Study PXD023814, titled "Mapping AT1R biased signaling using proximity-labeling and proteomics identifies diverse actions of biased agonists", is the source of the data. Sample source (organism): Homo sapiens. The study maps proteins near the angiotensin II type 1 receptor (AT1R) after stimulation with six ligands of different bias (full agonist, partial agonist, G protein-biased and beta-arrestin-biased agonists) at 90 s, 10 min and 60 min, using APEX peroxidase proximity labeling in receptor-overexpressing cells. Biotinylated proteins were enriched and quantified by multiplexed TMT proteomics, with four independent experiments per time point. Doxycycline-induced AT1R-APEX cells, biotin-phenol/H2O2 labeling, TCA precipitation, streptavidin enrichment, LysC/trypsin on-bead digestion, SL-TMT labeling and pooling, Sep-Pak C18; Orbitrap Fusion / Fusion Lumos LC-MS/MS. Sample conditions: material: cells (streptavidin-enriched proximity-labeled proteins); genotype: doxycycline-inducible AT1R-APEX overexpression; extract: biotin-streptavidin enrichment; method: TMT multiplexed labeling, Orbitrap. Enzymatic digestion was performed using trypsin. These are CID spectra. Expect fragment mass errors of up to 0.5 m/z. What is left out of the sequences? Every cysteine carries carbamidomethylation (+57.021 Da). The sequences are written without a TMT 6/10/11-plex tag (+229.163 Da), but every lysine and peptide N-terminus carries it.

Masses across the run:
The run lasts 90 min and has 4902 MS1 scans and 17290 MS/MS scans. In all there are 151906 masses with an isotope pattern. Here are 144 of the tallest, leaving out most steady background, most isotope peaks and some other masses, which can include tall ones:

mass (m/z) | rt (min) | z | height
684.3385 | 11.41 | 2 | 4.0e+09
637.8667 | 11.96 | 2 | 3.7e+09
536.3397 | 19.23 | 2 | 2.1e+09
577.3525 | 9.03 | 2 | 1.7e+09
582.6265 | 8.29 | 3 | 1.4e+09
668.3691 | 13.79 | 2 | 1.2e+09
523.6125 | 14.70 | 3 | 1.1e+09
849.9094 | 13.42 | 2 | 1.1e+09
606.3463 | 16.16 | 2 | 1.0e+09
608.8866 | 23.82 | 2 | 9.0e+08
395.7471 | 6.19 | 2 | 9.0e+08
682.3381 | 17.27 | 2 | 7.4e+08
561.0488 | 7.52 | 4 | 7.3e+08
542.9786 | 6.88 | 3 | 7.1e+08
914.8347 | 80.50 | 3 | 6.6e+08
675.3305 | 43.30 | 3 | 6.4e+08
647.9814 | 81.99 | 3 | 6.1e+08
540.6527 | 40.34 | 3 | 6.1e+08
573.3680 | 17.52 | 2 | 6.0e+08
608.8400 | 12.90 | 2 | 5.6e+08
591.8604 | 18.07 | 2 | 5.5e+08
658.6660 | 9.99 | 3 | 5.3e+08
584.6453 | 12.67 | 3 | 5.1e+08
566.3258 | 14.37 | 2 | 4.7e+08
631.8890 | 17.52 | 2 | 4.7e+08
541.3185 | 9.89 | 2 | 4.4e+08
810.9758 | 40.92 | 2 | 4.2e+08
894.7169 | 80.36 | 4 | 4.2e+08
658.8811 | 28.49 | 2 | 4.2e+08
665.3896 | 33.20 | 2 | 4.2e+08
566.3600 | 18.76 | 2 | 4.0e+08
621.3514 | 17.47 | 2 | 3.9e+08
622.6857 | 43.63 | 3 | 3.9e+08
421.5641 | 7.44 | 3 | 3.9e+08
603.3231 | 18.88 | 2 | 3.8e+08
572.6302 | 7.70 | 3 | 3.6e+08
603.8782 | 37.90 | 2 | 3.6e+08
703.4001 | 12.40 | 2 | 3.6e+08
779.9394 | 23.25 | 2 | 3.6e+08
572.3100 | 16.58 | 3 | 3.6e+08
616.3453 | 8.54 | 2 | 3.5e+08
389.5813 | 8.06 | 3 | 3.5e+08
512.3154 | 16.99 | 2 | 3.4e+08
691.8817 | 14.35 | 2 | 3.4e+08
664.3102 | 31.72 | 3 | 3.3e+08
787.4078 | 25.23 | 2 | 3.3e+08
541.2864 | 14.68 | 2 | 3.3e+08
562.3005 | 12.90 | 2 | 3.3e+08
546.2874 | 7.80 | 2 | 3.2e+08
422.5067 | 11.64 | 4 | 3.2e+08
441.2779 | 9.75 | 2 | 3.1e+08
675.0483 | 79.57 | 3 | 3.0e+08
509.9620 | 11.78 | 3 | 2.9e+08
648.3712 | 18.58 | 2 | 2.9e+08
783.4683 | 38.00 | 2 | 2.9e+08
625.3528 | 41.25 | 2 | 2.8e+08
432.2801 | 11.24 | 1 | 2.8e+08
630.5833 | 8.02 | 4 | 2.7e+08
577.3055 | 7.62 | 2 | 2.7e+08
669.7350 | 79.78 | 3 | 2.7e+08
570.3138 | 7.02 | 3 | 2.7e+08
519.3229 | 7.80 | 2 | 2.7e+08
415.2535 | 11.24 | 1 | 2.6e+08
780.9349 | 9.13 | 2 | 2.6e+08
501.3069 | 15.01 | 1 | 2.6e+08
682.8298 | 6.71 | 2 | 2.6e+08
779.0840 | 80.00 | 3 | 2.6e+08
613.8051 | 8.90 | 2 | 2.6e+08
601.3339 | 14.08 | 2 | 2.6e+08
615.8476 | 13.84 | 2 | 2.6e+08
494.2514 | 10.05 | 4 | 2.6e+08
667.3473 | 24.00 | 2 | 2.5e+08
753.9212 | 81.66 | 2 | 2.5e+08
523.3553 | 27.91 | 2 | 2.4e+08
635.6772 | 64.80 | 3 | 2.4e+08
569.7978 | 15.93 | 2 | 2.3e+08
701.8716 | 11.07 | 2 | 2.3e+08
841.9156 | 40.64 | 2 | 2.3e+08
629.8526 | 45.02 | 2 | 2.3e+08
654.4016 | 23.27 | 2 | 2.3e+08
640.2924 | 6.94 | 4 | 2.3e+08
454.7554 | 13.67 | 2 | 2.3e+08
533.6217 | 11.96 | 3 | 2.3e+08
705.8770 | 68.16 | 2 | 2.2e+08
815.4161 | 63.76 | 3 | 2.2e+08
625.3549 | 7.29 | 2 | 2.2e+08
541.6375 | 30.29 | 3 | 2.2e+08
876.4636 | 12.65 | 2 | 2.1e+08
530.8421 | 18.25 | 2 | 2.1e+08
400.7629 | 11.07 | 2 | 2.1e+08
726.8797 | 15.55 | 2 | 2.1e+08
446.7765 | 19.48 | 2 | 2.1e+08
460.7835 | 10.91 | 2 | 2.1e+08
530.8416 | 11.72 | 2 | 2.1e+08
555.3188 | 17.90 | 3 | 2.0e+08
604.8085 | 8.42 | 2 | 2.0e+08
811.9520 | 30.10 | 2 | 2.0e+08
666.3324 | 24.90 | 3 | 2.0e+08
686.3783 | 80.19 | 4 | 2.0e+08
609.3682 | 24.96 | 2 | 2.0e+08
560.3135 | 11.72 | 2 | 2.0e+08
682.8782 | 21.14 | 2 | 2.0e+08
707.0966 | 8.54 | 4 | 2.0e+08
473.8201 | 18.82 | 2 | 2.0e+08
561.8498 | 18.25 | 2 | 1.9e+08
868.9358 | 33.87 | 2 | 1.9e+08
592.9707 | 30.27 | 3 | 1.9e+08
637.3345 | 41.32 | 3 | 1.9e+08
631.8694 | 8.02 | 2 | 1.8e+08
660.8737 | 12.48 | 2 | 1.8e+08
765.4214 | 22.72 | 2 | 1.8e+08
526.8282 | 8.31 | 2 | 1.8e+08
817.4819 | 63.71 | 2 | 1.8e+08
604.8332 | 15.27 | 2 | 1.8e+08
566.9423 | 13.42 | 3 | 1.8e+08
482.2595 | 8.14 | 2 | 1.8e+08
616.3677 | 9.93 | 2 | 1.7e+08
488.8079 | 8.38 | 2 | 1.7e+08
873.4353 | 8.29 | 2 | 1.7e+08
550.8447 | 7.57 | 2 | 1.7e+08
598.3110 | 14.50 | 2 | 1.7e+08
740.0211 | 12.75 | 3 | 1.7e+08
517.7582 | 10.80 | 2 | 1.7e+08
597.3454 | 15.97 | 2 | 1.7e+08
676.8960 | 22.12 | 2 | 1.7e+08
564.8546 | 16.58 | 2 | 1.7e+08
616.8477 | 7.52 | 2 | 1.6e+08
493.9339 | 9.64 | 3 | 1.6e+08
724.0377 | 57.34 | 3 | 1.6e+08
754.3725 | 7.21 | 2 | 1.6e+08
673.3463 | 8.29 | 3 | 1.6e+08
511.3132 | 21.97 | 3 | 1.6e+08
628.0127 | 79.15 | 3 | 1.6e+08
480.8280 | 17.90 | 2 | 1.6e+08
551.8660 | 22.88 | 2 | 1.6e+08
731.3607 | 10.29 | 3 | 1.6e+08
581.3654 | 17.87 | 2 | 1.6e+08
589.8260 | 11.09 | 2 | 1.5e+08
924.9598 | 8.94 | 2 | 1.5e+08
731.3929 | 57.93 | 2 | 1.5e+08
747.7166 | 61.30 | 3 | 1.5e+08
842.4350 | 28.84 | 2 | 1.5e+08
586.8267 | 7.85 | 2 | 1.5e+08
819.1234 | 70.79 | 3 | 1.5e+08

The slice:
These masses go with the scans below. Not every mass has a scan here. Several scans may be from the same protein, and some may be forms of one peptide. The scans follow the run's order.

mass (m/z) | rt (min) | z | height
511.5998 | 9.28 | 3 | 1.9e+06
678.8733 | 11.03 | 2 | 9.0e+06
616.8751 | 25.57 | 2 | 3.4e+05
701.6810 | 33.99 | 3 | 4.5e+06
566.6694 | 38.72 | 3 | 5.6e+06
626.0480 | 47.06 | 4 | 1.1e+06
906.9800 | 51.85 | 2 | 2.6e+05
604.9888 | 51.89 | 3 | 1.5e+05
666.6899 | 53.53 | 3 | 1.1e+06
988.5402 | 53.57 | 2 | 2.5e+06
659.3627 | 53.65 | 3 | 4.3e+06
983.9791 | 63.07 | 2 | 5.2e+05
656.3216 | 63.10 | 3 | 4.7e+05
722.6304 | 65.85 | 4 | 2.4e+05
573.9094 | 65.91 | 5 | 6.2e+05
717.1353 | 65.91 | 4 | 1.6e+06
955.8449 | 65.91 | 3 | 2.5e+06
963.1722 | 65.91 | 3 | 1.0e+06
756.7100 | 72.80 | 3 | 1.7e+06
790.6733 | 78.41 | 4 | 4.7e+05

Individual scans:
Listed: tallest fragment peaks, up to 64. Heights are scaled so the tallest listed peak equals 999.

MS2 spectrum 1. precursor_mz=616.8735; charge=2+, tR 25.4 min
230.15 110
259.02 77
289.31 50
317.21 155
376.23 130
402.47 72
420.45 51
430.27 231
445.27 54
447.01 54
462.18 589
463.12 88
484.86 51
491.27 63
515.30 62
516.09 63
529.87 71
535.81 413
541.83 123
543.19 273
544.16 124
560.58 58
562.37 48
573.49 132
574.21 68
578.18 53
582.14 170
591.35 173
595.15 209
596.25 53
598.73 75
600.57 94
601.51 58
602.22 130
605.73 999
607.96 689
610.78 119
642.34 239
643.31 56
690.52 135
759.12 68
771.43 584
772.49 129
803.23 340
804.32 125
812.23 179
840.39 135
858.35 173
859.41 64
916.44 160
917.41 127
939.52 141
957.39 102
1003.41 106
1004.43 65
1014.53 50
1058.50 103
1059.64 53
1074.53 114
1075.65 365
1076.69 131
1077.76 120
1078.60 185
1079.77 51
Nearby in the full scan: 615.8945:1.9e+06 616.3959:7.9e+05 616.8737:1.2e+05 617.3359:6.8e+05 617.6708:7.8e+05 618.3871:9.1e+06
Identified fragments: 607.96: p-H2O^2, 462.18: y4, 771.43: b5, 803.23: y7, 543.19: b3, 642.34: b4, 430.27: b2, 858.35: b6, 591.35: y5, 916.44: y8, 317.21: b1, 939.52: b7-H2O, 690.52: y6, 840.39: b6-H2O, 772.49: b5+i, 804.32: y7+i, 544.16: b3+i, 1058.50: b8, 957.39: b7, 463.12: y4+i, 259.02: y2-NH3, 574.21: y5-NH3, 859.41: b6+i, 515.30: a3, 643.31: b4+i, 445.27: y4-NH3, 1059.64: b8+i, 289.31: a1
Matches:
  SILVESVTR: 0.99
Source protein: Filamin-B (FLNB, O75369)

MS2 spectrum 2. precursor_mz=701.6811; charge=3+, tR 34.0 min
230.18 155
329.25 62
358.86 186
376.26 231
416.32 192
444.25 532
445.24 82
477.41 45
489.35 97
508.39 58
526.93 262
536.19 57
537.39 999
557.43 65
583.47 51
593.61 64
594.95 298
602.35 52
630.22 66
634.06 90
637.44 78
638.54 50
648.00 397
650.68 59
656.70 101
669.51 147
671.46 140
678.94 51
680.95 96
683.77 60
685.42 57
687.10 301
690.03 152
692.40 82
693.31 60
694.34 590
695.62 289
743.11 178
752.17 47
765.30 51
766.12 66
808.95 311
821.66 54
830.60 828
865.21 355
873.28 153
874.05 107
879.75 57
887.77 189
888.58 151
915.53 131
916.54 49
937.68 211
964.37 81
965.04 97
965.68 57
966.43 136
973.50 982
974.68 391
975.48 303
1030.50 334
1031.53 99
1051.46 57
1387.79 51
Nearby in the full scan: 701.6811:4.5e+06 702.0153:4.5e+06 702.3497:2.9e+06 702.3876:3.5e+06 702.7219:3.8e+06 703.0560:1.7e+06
Identified fragments: 830.60: y12^2, 694.34: y4, 444.25: b2, 648.00: b9^2, 695.62: p-H2O^3, 526.93: b7^2, 376.26: y1, 416.32: a2, 887.77: y13^2, 445.24: b2+i, 637.44: y3, 557.43: b3, 329.25: b1, 685.42: b4, 536.19: y2, 1051.46: y7, 583.47: b8^2
Matches:
  VDIQTEDLEDGTCK, carrying a sodium ion in place of a proton (+21.982 Da) at an undetermined site: 0.90
Source protein: Filamin-B (FLNB, O75369)

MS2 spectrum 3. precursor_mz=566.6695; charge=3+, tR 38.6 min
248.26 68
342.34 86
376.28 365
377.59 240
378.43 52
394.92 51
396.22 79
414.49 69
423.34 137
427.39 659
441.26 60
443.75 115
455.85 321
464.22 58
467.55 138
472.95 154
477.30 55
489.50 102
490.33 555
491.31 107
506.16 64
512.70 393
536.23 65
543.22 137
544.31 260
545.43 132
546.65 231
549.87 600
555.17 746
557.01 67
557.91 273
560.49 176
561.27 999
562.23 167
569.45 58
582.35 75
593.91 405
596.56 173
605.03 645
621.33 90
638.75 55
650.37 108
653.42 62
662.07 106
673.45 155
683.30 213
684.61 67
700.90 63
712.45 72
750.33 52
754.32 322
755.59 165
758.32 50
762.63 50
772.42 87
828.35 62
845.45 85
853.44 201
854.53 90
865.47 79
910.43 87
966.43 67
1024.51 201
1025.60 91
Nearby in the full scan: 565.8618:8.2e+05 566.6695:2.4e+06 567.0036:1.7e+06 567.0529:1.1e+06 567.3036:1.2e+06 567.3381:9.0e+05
Identified fragments: 561.27: y3, 427.39: b7^2, 605.03: b11^2, 490.33: y2, 512.70: b9^2, 376.28: y1, 754.32: b6, 455.85: b8^2, 544.31: y3-NH3, 377.59: b6^2, 683.30: b5, 1024.51: b9, 853.44: b7, 562.23: y3+i, 472.95: y7^2, 423.34: y6^2, 543.22: y3-H2O, 491.31: y2+i, 662.07: b12^2, 1025.60: b9+i, 854.53: b7+i, 910.43: b8, 845.45: y6, 536.23: b4-H2O, 441.26: b3, 569.45: b10^2, 394.92: y5^2
Matches:
  GPGLEAVGNIANK: 0.99
Source protein: Filamin-B (FLNB, O75369)

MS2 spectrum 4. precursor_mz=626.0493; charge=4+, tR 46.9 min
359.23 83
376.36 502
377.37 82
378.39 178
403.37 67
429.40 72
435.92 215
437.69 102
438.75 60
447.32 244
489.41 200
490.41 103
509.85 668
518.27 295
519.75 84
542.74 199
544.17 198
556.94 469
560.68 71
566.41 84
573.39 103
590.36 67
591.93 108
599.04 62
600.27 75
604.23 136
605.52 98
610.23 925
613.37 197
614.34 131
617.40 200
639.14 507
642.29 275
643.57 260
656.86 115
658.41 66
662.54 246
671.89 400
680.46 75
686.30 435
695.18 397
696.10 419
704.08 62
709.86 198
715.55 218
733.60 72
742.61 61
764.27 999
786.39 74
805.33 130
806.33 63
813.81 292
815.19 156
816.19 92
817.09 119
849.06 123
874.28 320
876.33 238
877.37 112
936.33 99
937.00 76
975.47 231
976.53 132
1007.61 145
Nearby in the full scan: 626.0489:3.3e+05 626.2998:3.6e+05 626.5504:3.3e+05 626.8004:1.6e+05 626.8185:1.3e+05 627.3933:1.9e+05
Identified fragments: 764.27: y10^2, 509.85: y10^3, 639.14: y8^2, 376.36: y1, 556.94: b8^2, 695.18: y9^2, 874.28: b13^2, 813.81: y11^2, 642.29: b4, 876.33: b6, 975.47: b7, 435.92: y5^2, 489.41: y2, 542.74: y11^3, 613.37: b9^2, 378.39: y4^2, 604.23: y3, 976.53: b7+i, 805.33: b5, 849.06: y12^2, 877.37: b6+i, 573.39: y7^2, 566.41: y12^3, 359.23: b1, 377.37: y1+i, 806.33: b5+i
Matches:
  EPGEYAVHIMCDDEDIK with a sodium ion in place of a proton (+21.982 Da) (unlocalised): 0.90
Source protein: Filamin-B (FLNB, O75369)

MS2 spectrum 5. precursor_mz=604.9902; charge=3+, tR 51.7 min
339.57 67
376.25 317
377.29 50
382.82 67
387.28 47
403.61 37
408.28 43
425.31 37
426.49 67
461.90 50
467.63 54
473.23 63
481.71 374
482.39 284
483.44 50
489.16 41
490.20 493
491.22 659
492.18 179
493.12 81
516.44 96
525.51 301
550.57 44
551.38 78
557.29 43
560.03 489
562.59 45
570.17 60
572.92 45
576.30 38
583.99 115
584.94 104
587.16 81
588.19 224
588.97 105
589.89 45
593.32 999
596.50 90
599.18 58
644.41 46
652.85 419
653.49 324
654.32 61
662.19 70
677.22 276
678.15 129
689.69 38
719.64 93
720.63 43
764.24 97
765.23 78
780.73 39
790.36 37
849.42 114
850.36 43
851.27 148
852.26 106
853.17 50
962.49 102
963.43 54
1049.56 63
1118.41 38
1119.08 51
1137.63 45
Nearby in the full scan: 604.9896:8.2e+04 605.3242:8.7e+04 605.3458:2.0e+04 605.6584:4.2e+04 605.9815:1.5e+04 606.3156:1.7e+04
Identified fragments: 491.22: y2, 560.03: b9-H2O^2, 652.85: b10-H2O^2, 481.71: b7^2, 376.25: y1, 525.51: b8^2, 677.22: y3, 588.19: b4, 492.18: y2+i, 851.27: y5, 678.15: y3+i, 849.42: b6, 962.49: b7, 764.24: y4, 516.44: b8-H2O^2, 1049.56: b8, 570.17: b4-H2O, 963.43: b7+i, 377.29: y1+i, 850.36: b6+i, 489.16: a3, 425.31: b6^2
Matches:
  EGTAFNISSWDK: 0.99
Source protein: Protein PRRC2B (PRRC2B, Q5JSZ5)

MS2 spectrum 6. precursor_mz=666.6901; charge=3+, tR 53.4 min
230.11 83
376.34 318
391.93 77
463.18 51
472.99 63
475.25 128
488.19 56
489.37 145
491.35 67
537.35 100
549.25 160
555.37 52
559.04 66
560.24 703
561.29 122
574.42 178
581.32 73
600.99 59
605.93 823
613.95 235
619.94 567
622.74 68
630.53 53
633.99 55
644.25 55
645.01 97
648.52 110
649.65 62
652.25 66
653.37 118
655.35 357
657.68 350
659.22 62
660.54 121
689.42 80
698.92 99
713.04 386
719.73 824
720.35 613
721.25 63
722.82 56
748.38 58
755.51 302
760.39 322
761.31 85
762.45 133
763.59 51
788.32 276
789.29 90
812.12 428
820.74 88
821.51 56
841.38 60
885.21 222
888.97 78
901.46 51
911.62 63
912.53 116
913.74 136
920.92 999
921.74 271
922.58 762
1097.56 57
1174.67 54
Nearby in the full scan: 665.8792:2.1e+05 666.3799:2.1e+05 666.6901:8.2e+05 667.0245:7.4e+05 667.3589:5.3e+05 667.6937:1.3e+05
Identified fragments: 719.73: y10^2, 605.93: y8^2, 560.24: b3, 619.94: b8^2, 812.12: b12^2, 713.04: b10^2, 760.39: y5, 376.34: y1, 788.32: b5, 574.42: y3, 549.25: y7^2, 762.45: b11^2, 475.25: y2, 561.29: b3+i, 648.52: b9^2, 789.29: b5+i, 761.31: y5+i, 659.22: b4, 841.38: y12^2, 1097.56: y7, 901.46: b6
Matches:
  SQDVELWEGEVVK plus a sodium ion in place of a proton (+21.982 Da), site not determined: 0.90
Source protein: LIM domain and actin-binding protein 1 (LIMA1, Q9UHB6)

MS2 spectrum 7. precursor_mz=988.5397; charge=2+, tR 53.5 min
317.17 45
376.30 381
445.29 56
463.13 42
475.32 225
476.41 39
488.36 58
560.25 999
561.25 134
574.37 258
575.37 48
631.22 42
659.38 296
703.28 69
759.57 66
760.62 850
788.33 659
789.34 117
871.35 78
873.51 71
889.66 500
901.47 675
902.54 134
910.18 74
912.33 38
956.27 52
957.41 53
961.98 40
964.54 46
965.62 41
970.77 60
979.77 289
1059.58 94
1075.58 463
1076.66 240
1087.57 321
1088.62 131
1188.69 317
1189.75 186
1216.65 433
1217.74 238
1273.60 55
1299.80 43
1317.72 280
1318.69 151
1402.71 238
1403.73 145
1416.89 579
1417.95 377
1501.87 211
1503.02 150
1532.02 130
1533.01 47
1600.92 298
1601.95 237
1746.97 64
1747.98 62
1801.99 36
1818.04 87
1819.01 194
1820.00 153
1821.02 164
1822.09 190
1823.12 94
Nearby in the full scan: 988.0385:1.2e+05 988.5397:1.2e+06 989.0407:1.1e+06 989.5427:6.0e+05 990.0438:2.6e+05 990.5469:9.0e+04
Relative to scan 6, the neutral mass is about 21.98 Da lighter. Recurring here: that scan's b3, b4, b5, b6, y1, y2, y3 and y5. Shifted by that mass: scan 6's y7 to 1075.58.
Identified fragments: 560.25: b3, 760.62: y5, 901.47: b6, 788.33: b5, 1416.89: y10, 889.66: y6, 1075.58: y7, 1216.65: b8, 376.30: y1, 1417.95: y10+i, 1087.57: b7, 1188.69: y8, 1600.92: b12, 659.38: b4, 979.77: p-H2O^2, 1317.72: y9, 574.37: y3, 1076.66: y7+i, 1402.71: b10, 1217.74: b8+i, 1601.95: b12+i, 475.32: y2, 1501.87: b11, 1189.75: y8+i, 1318.69: y9+i, 1503.02: b11+i, 1403.73: b10+i, 561.25: b3+i, 902.54: b6+i, 1088.62: b7+i, 1532.02: y11, 789.34: b5+i, 1059.58: a7, 873.51: a6, 445.29: b2, 1273.60: b9, 575.37: y3+i, 1533.01: y11+i, 317.17: b1, 1299.80: y9-H2O, 476.41: y2+i
Matches:
  SQDVELWEGEVVK: 0.99
Source protein: LIM domain and actin-binding protein 1 (LIMA1, Q9UHB6)

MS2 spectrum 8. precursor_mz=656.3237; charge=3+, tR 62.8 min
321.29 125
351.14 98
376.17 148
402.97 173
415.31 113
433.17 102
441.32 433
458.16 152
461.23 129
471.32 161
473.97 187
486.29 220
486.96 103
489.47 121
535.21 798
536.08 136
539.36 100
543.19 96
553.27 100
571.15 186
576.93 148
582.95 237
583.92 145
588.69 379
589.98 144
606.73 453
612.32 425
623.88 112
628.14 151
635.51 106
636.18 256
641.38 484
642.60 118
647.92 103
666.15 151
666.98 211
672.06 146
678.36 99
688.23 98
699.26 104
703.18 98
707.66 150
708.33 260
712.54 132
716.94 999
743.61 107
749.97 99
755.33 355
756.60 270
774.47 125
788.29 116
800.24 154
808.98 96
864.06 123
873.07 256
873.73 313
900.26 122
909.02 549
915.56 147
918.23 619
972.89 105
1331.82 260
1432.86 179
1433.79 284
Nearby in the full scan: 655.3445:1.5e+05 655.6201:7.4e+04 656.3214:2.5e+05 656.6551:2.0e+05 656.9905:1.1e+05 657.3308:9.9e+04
Identified fragments: 716.94: b11^2, 535.21: y5, 918.23: b15^2, 909.02: b15-H2O^2, 641.38: b4, 755.33: b5, 873.73: b14-H2O^2, 1331.82: b10, 636.18: y6, 1432.86: b11, 471.32: b2, 915.56: b6, 536.08: y5+i, 351.14: y3, 808.98: b13^2
Matches:
  LQGINCGPDFTPSFAN: 0.99
Source protein: Eukaryotic translation initiation factor 4 gamma 1 (EIF4G1, Q04637)

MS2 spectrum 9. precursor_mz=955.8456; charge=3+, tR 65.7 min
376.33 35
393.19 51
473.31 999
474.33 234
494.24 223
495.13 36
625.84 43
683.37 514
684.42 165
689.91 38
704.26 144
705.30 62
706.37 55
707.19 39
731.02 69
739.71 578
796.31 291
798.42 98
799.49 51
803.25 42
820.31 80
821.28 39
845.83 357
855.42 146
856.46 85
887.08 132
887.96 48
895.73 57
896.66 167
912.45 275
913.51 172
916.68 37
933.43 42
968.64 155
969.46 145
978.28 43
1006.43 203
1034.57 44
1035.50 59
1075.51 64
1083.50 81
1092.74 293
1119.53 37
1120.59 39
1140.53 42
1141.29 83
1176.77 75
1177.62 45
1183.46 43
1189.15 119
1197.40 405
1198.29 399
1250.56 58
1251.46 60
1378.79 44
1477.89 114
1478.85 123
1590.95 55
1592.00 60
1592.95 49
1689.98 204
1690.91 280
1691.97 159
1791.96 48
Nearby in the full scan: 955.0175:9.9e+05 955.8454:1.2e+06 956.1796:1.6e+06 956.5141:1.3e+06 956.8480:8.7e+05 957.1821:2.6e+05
Identified fragments: 473.31: y2, 739.71: b11^2, 683.37: y4, 1197.40: b20^2, 845.83: b13^2, 796.31: b12^2, 912.45: y7, 474.33: y2+i, 494.24: b2, 1006.43: b16^2, 913.51: y7+i, 684.42: y4+i, 968.64: b15-H2O^2, 855.42: y6, 887.08: b14-H2O^2, 798.42: y5, 856.46: y6+i, 1083.50: b18-H2O^2 or b18-NH3^2, 820.31: b5, 1075.51: y8, 1250.56: b9, 393.19: b1, 1034.57: b17^2, 1140.53: b19^2, 821.28: b5+i, 1119.53: b8, 495.13: b2+i, 376.33: y1
Matches:
  YTPTQQGNMQVLVTYGGDPIPK: 0.99
Source protein: Filamin-B (FLNB, O75369)

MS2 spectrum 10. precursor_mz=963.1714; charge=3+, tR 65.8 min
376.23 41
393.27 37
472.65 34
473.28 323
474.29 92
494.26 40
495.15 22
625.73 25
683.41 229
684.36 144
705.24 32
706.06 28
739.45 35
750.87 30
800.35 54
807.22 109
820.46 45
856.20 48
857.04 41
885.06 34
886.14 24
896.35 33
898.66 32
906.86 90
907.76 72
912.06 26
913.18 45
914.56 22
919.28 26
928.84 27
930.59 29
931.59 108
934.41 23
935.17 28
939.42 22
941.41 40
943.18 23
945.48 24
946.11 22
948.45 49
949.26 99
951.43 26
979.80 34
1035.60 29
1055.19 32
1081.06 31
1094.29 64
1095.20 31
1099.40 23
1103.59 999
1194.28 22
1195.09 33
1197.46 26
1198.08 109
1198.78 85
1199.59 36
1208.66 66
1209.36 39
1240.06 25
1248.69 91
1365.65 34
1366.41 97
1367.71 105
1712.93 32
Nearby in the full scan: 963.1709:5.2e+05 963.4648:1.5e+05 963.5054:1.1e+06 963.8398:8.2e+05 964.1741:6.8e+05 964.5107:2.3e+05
Against scan 9, this peptide measures about 21.98 Da heavier. The peaks in common include scan 9's b1, b2, b11^2, y1, y2 and y4. Moved by the same mass: scan 9's y7 to 934.41.
Identified fragments: 473.28: y2, 683.41: y4, 1198.08: y20^2, 931.59: b6-NH3, 474.29: y2+i, 1198.78: y9 or b20-H2O^2, 948.45: b6, 376.23: y1, 494.26: b2, 393.27: b1, 739.45: b11^2, 885.06: y14^2, 934.41: y7
Matches:
  YTPTQQGNMQVLVTYGGDPIPK + a sodium ion in place of a proton (+21.982 Da) (site open): 0.90
Source protein: Filamin-B (FLNB, O75369)

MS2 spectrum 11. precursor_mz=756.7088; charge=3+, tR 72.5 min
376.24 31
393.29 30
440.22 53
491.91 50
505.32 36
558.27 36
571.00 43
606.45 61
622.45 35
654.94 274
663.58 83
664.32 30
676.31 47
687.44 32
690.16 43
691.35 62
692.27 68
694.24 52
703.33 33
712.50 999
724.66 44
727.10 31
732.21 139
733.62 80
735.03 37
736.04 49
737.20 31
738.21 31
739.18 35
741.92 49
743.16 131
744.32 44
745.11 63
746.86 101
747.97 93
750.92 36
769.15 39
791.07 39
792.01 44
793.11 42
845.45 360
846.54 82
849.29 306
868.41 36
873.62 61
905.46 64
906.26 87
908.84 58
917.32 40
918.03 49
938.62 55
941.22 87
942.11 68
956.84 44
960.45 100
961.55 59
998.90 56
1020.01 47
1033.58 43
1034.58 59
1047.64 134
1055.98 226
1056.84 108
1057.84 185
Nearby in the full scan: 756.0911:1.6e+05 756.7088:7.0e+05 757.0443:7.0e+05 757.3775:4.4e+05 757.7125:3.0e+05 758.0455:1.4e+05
Identified fragments: 712.50: b11^2, 845.45: y7, 654.94: b10^2, 732.21: y6, 1047.64: b17^2, 960.45: y8, 846.54: y7+i, 961.55: y8+i, 694.24: b4, 676.31: b4-H2O, 393.29: b1
Matches:
  YMIGVTYGGDDIPLSPYR + a sodium ion in place of a proton (+21.982 Da) (site open): 0.40
Source protein: Filamin-B (FLNB, O75369), if the peptide is right

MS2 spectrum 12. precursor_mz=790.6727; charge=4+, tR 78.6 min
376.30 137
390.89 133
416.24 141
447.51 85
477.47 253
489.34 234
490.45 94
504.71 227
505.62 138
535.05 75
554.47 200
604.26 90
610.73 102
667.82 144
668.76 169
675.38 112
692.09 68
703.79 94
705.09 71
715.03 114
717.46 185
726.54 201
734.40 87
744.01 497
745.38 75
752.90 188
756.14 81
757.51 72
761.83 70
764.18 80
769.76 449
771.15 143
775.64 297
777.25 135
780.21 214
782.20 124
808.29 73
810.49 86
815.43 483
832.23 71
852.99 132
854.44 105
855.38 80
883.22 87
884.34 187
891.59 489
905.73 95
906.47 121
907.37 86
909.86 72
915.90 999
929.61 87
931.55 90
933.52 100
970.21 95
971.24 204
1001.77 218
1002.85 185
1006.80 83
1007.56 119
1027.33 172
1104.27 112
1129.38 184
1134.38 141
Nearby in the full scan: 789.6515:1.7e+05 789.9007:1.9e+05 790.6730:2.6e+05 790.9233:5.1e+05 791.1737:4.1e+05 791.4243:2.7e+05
Identified fragments: 915.90: y20^3, 769.76: y16^3, 477.47: y6^2, 489.34: y2, 884.34: b11^2, 717.46: y4, 771.15: b9^2, 416.24: b1, 376.30: y1, 1104.27: b15^2, 854.44: y5 or b5, 933.52: b12^2, 490.45: y2+i, 604.26: y3, 810.49: y12^2 or b10-H2O^2, 535.05: y7^2, 761.83: y11^2
Matches:
  WPPEDEISKPEVPEDVDLDLK with a sodium ion in place of a proton (+21.982 Da); the site is not settled: 0.90
Source protein: LIM domain and actin-binding protein 1 (LIMA1, Q9UHB6)

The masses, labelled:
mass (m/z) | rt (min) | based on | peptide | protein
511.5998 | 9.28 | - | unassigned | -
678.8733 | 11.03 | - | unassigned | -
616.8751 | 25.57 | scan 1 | SILVESVTR | FLNB
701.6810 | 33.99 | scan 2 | VDIQTEDLEDGTCK with a sodium ion in place of a proton (+21.982 Da); the site is not settled | FLNB
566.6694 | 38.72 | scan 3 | GPGLEAVGNIANK | FLNB
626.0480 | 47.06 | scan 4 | EPGEYAVHIMCDDEDIK with a sodium ion in place of a proton (+21.982 Da); the site is not settled | FLNB
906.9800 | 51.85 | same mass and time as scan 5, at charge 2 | EGTAFNISSWDK | PRRC2B
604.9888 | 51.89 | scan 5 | EGTAFNISSWDK | PRRC2B
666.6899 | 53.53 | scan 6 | SQDVELWEGEVVK plus a sodium ion in place of a proton (+21.982 Da), site not determined | LIMA1
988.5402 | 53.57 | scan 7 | SQDVELWEGEVVK | LIMA1
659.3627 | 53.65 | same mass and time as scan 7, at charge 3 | SQDVELWEGEVVK | LIMA1
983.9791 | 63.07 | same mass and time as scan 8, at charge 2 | LQGINCGPDFTPSFAN | EIF4G1
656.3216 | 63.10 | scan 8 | LQGINCGPDFTPSFAN | EIF4G1
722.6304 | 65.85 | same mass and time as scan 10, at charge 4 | YTPTQQGNMQVLVTYGGDPIPK, carrying a sodium ion in place of a proton (+21.982 Da) at an undetermined site | FLNB
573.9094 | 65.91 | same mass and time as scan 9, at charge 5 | YTPTQQGNMQVLVTYGGDPIPK | FLNB
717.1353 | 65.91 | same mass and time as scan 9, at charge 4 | YTPTQQGNMQVLVTYGGDPIPK | FLNB
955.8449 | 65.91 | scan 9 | YTPTQQGNMQVLVTYGGDPIPK | FLNB
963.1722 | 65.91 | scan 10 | YTPTQQGNMQVLVTYGGDPIPK with a sodium ion in place of a proton (+21.982 Da) (unlocalised) | FLNB
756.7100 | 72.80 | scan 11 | YMIGVTYGGDDIPLSPYR with a sodium ion in place of a proton (+21.982 Da) (unlocalised) (only a guess) | FLNB, if the peptide is right
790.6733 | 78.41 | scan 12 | WPPEDEISKPEVPEDVDLDLK + a sodium ion in place of a proton (+21.982 Da) (site open) | LIMA1

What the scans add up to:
- Scans 1, 2, 3, 4, 9 and 10: 5 peptides of Filamin-B (FLNB, O75369). These scans cover residues 361-373, 612-628, 910-931, 2045-2058 and 2487-2495 of its 2602 residues. Scan 11 may belong here too.
- Scans 6, 7 and 12: 2 peptides of LIM domain and actin-binding protein 1 (LIMA1, Q9UHB6). These scans cover residues 556-576 and 726-738 of its 759 residues.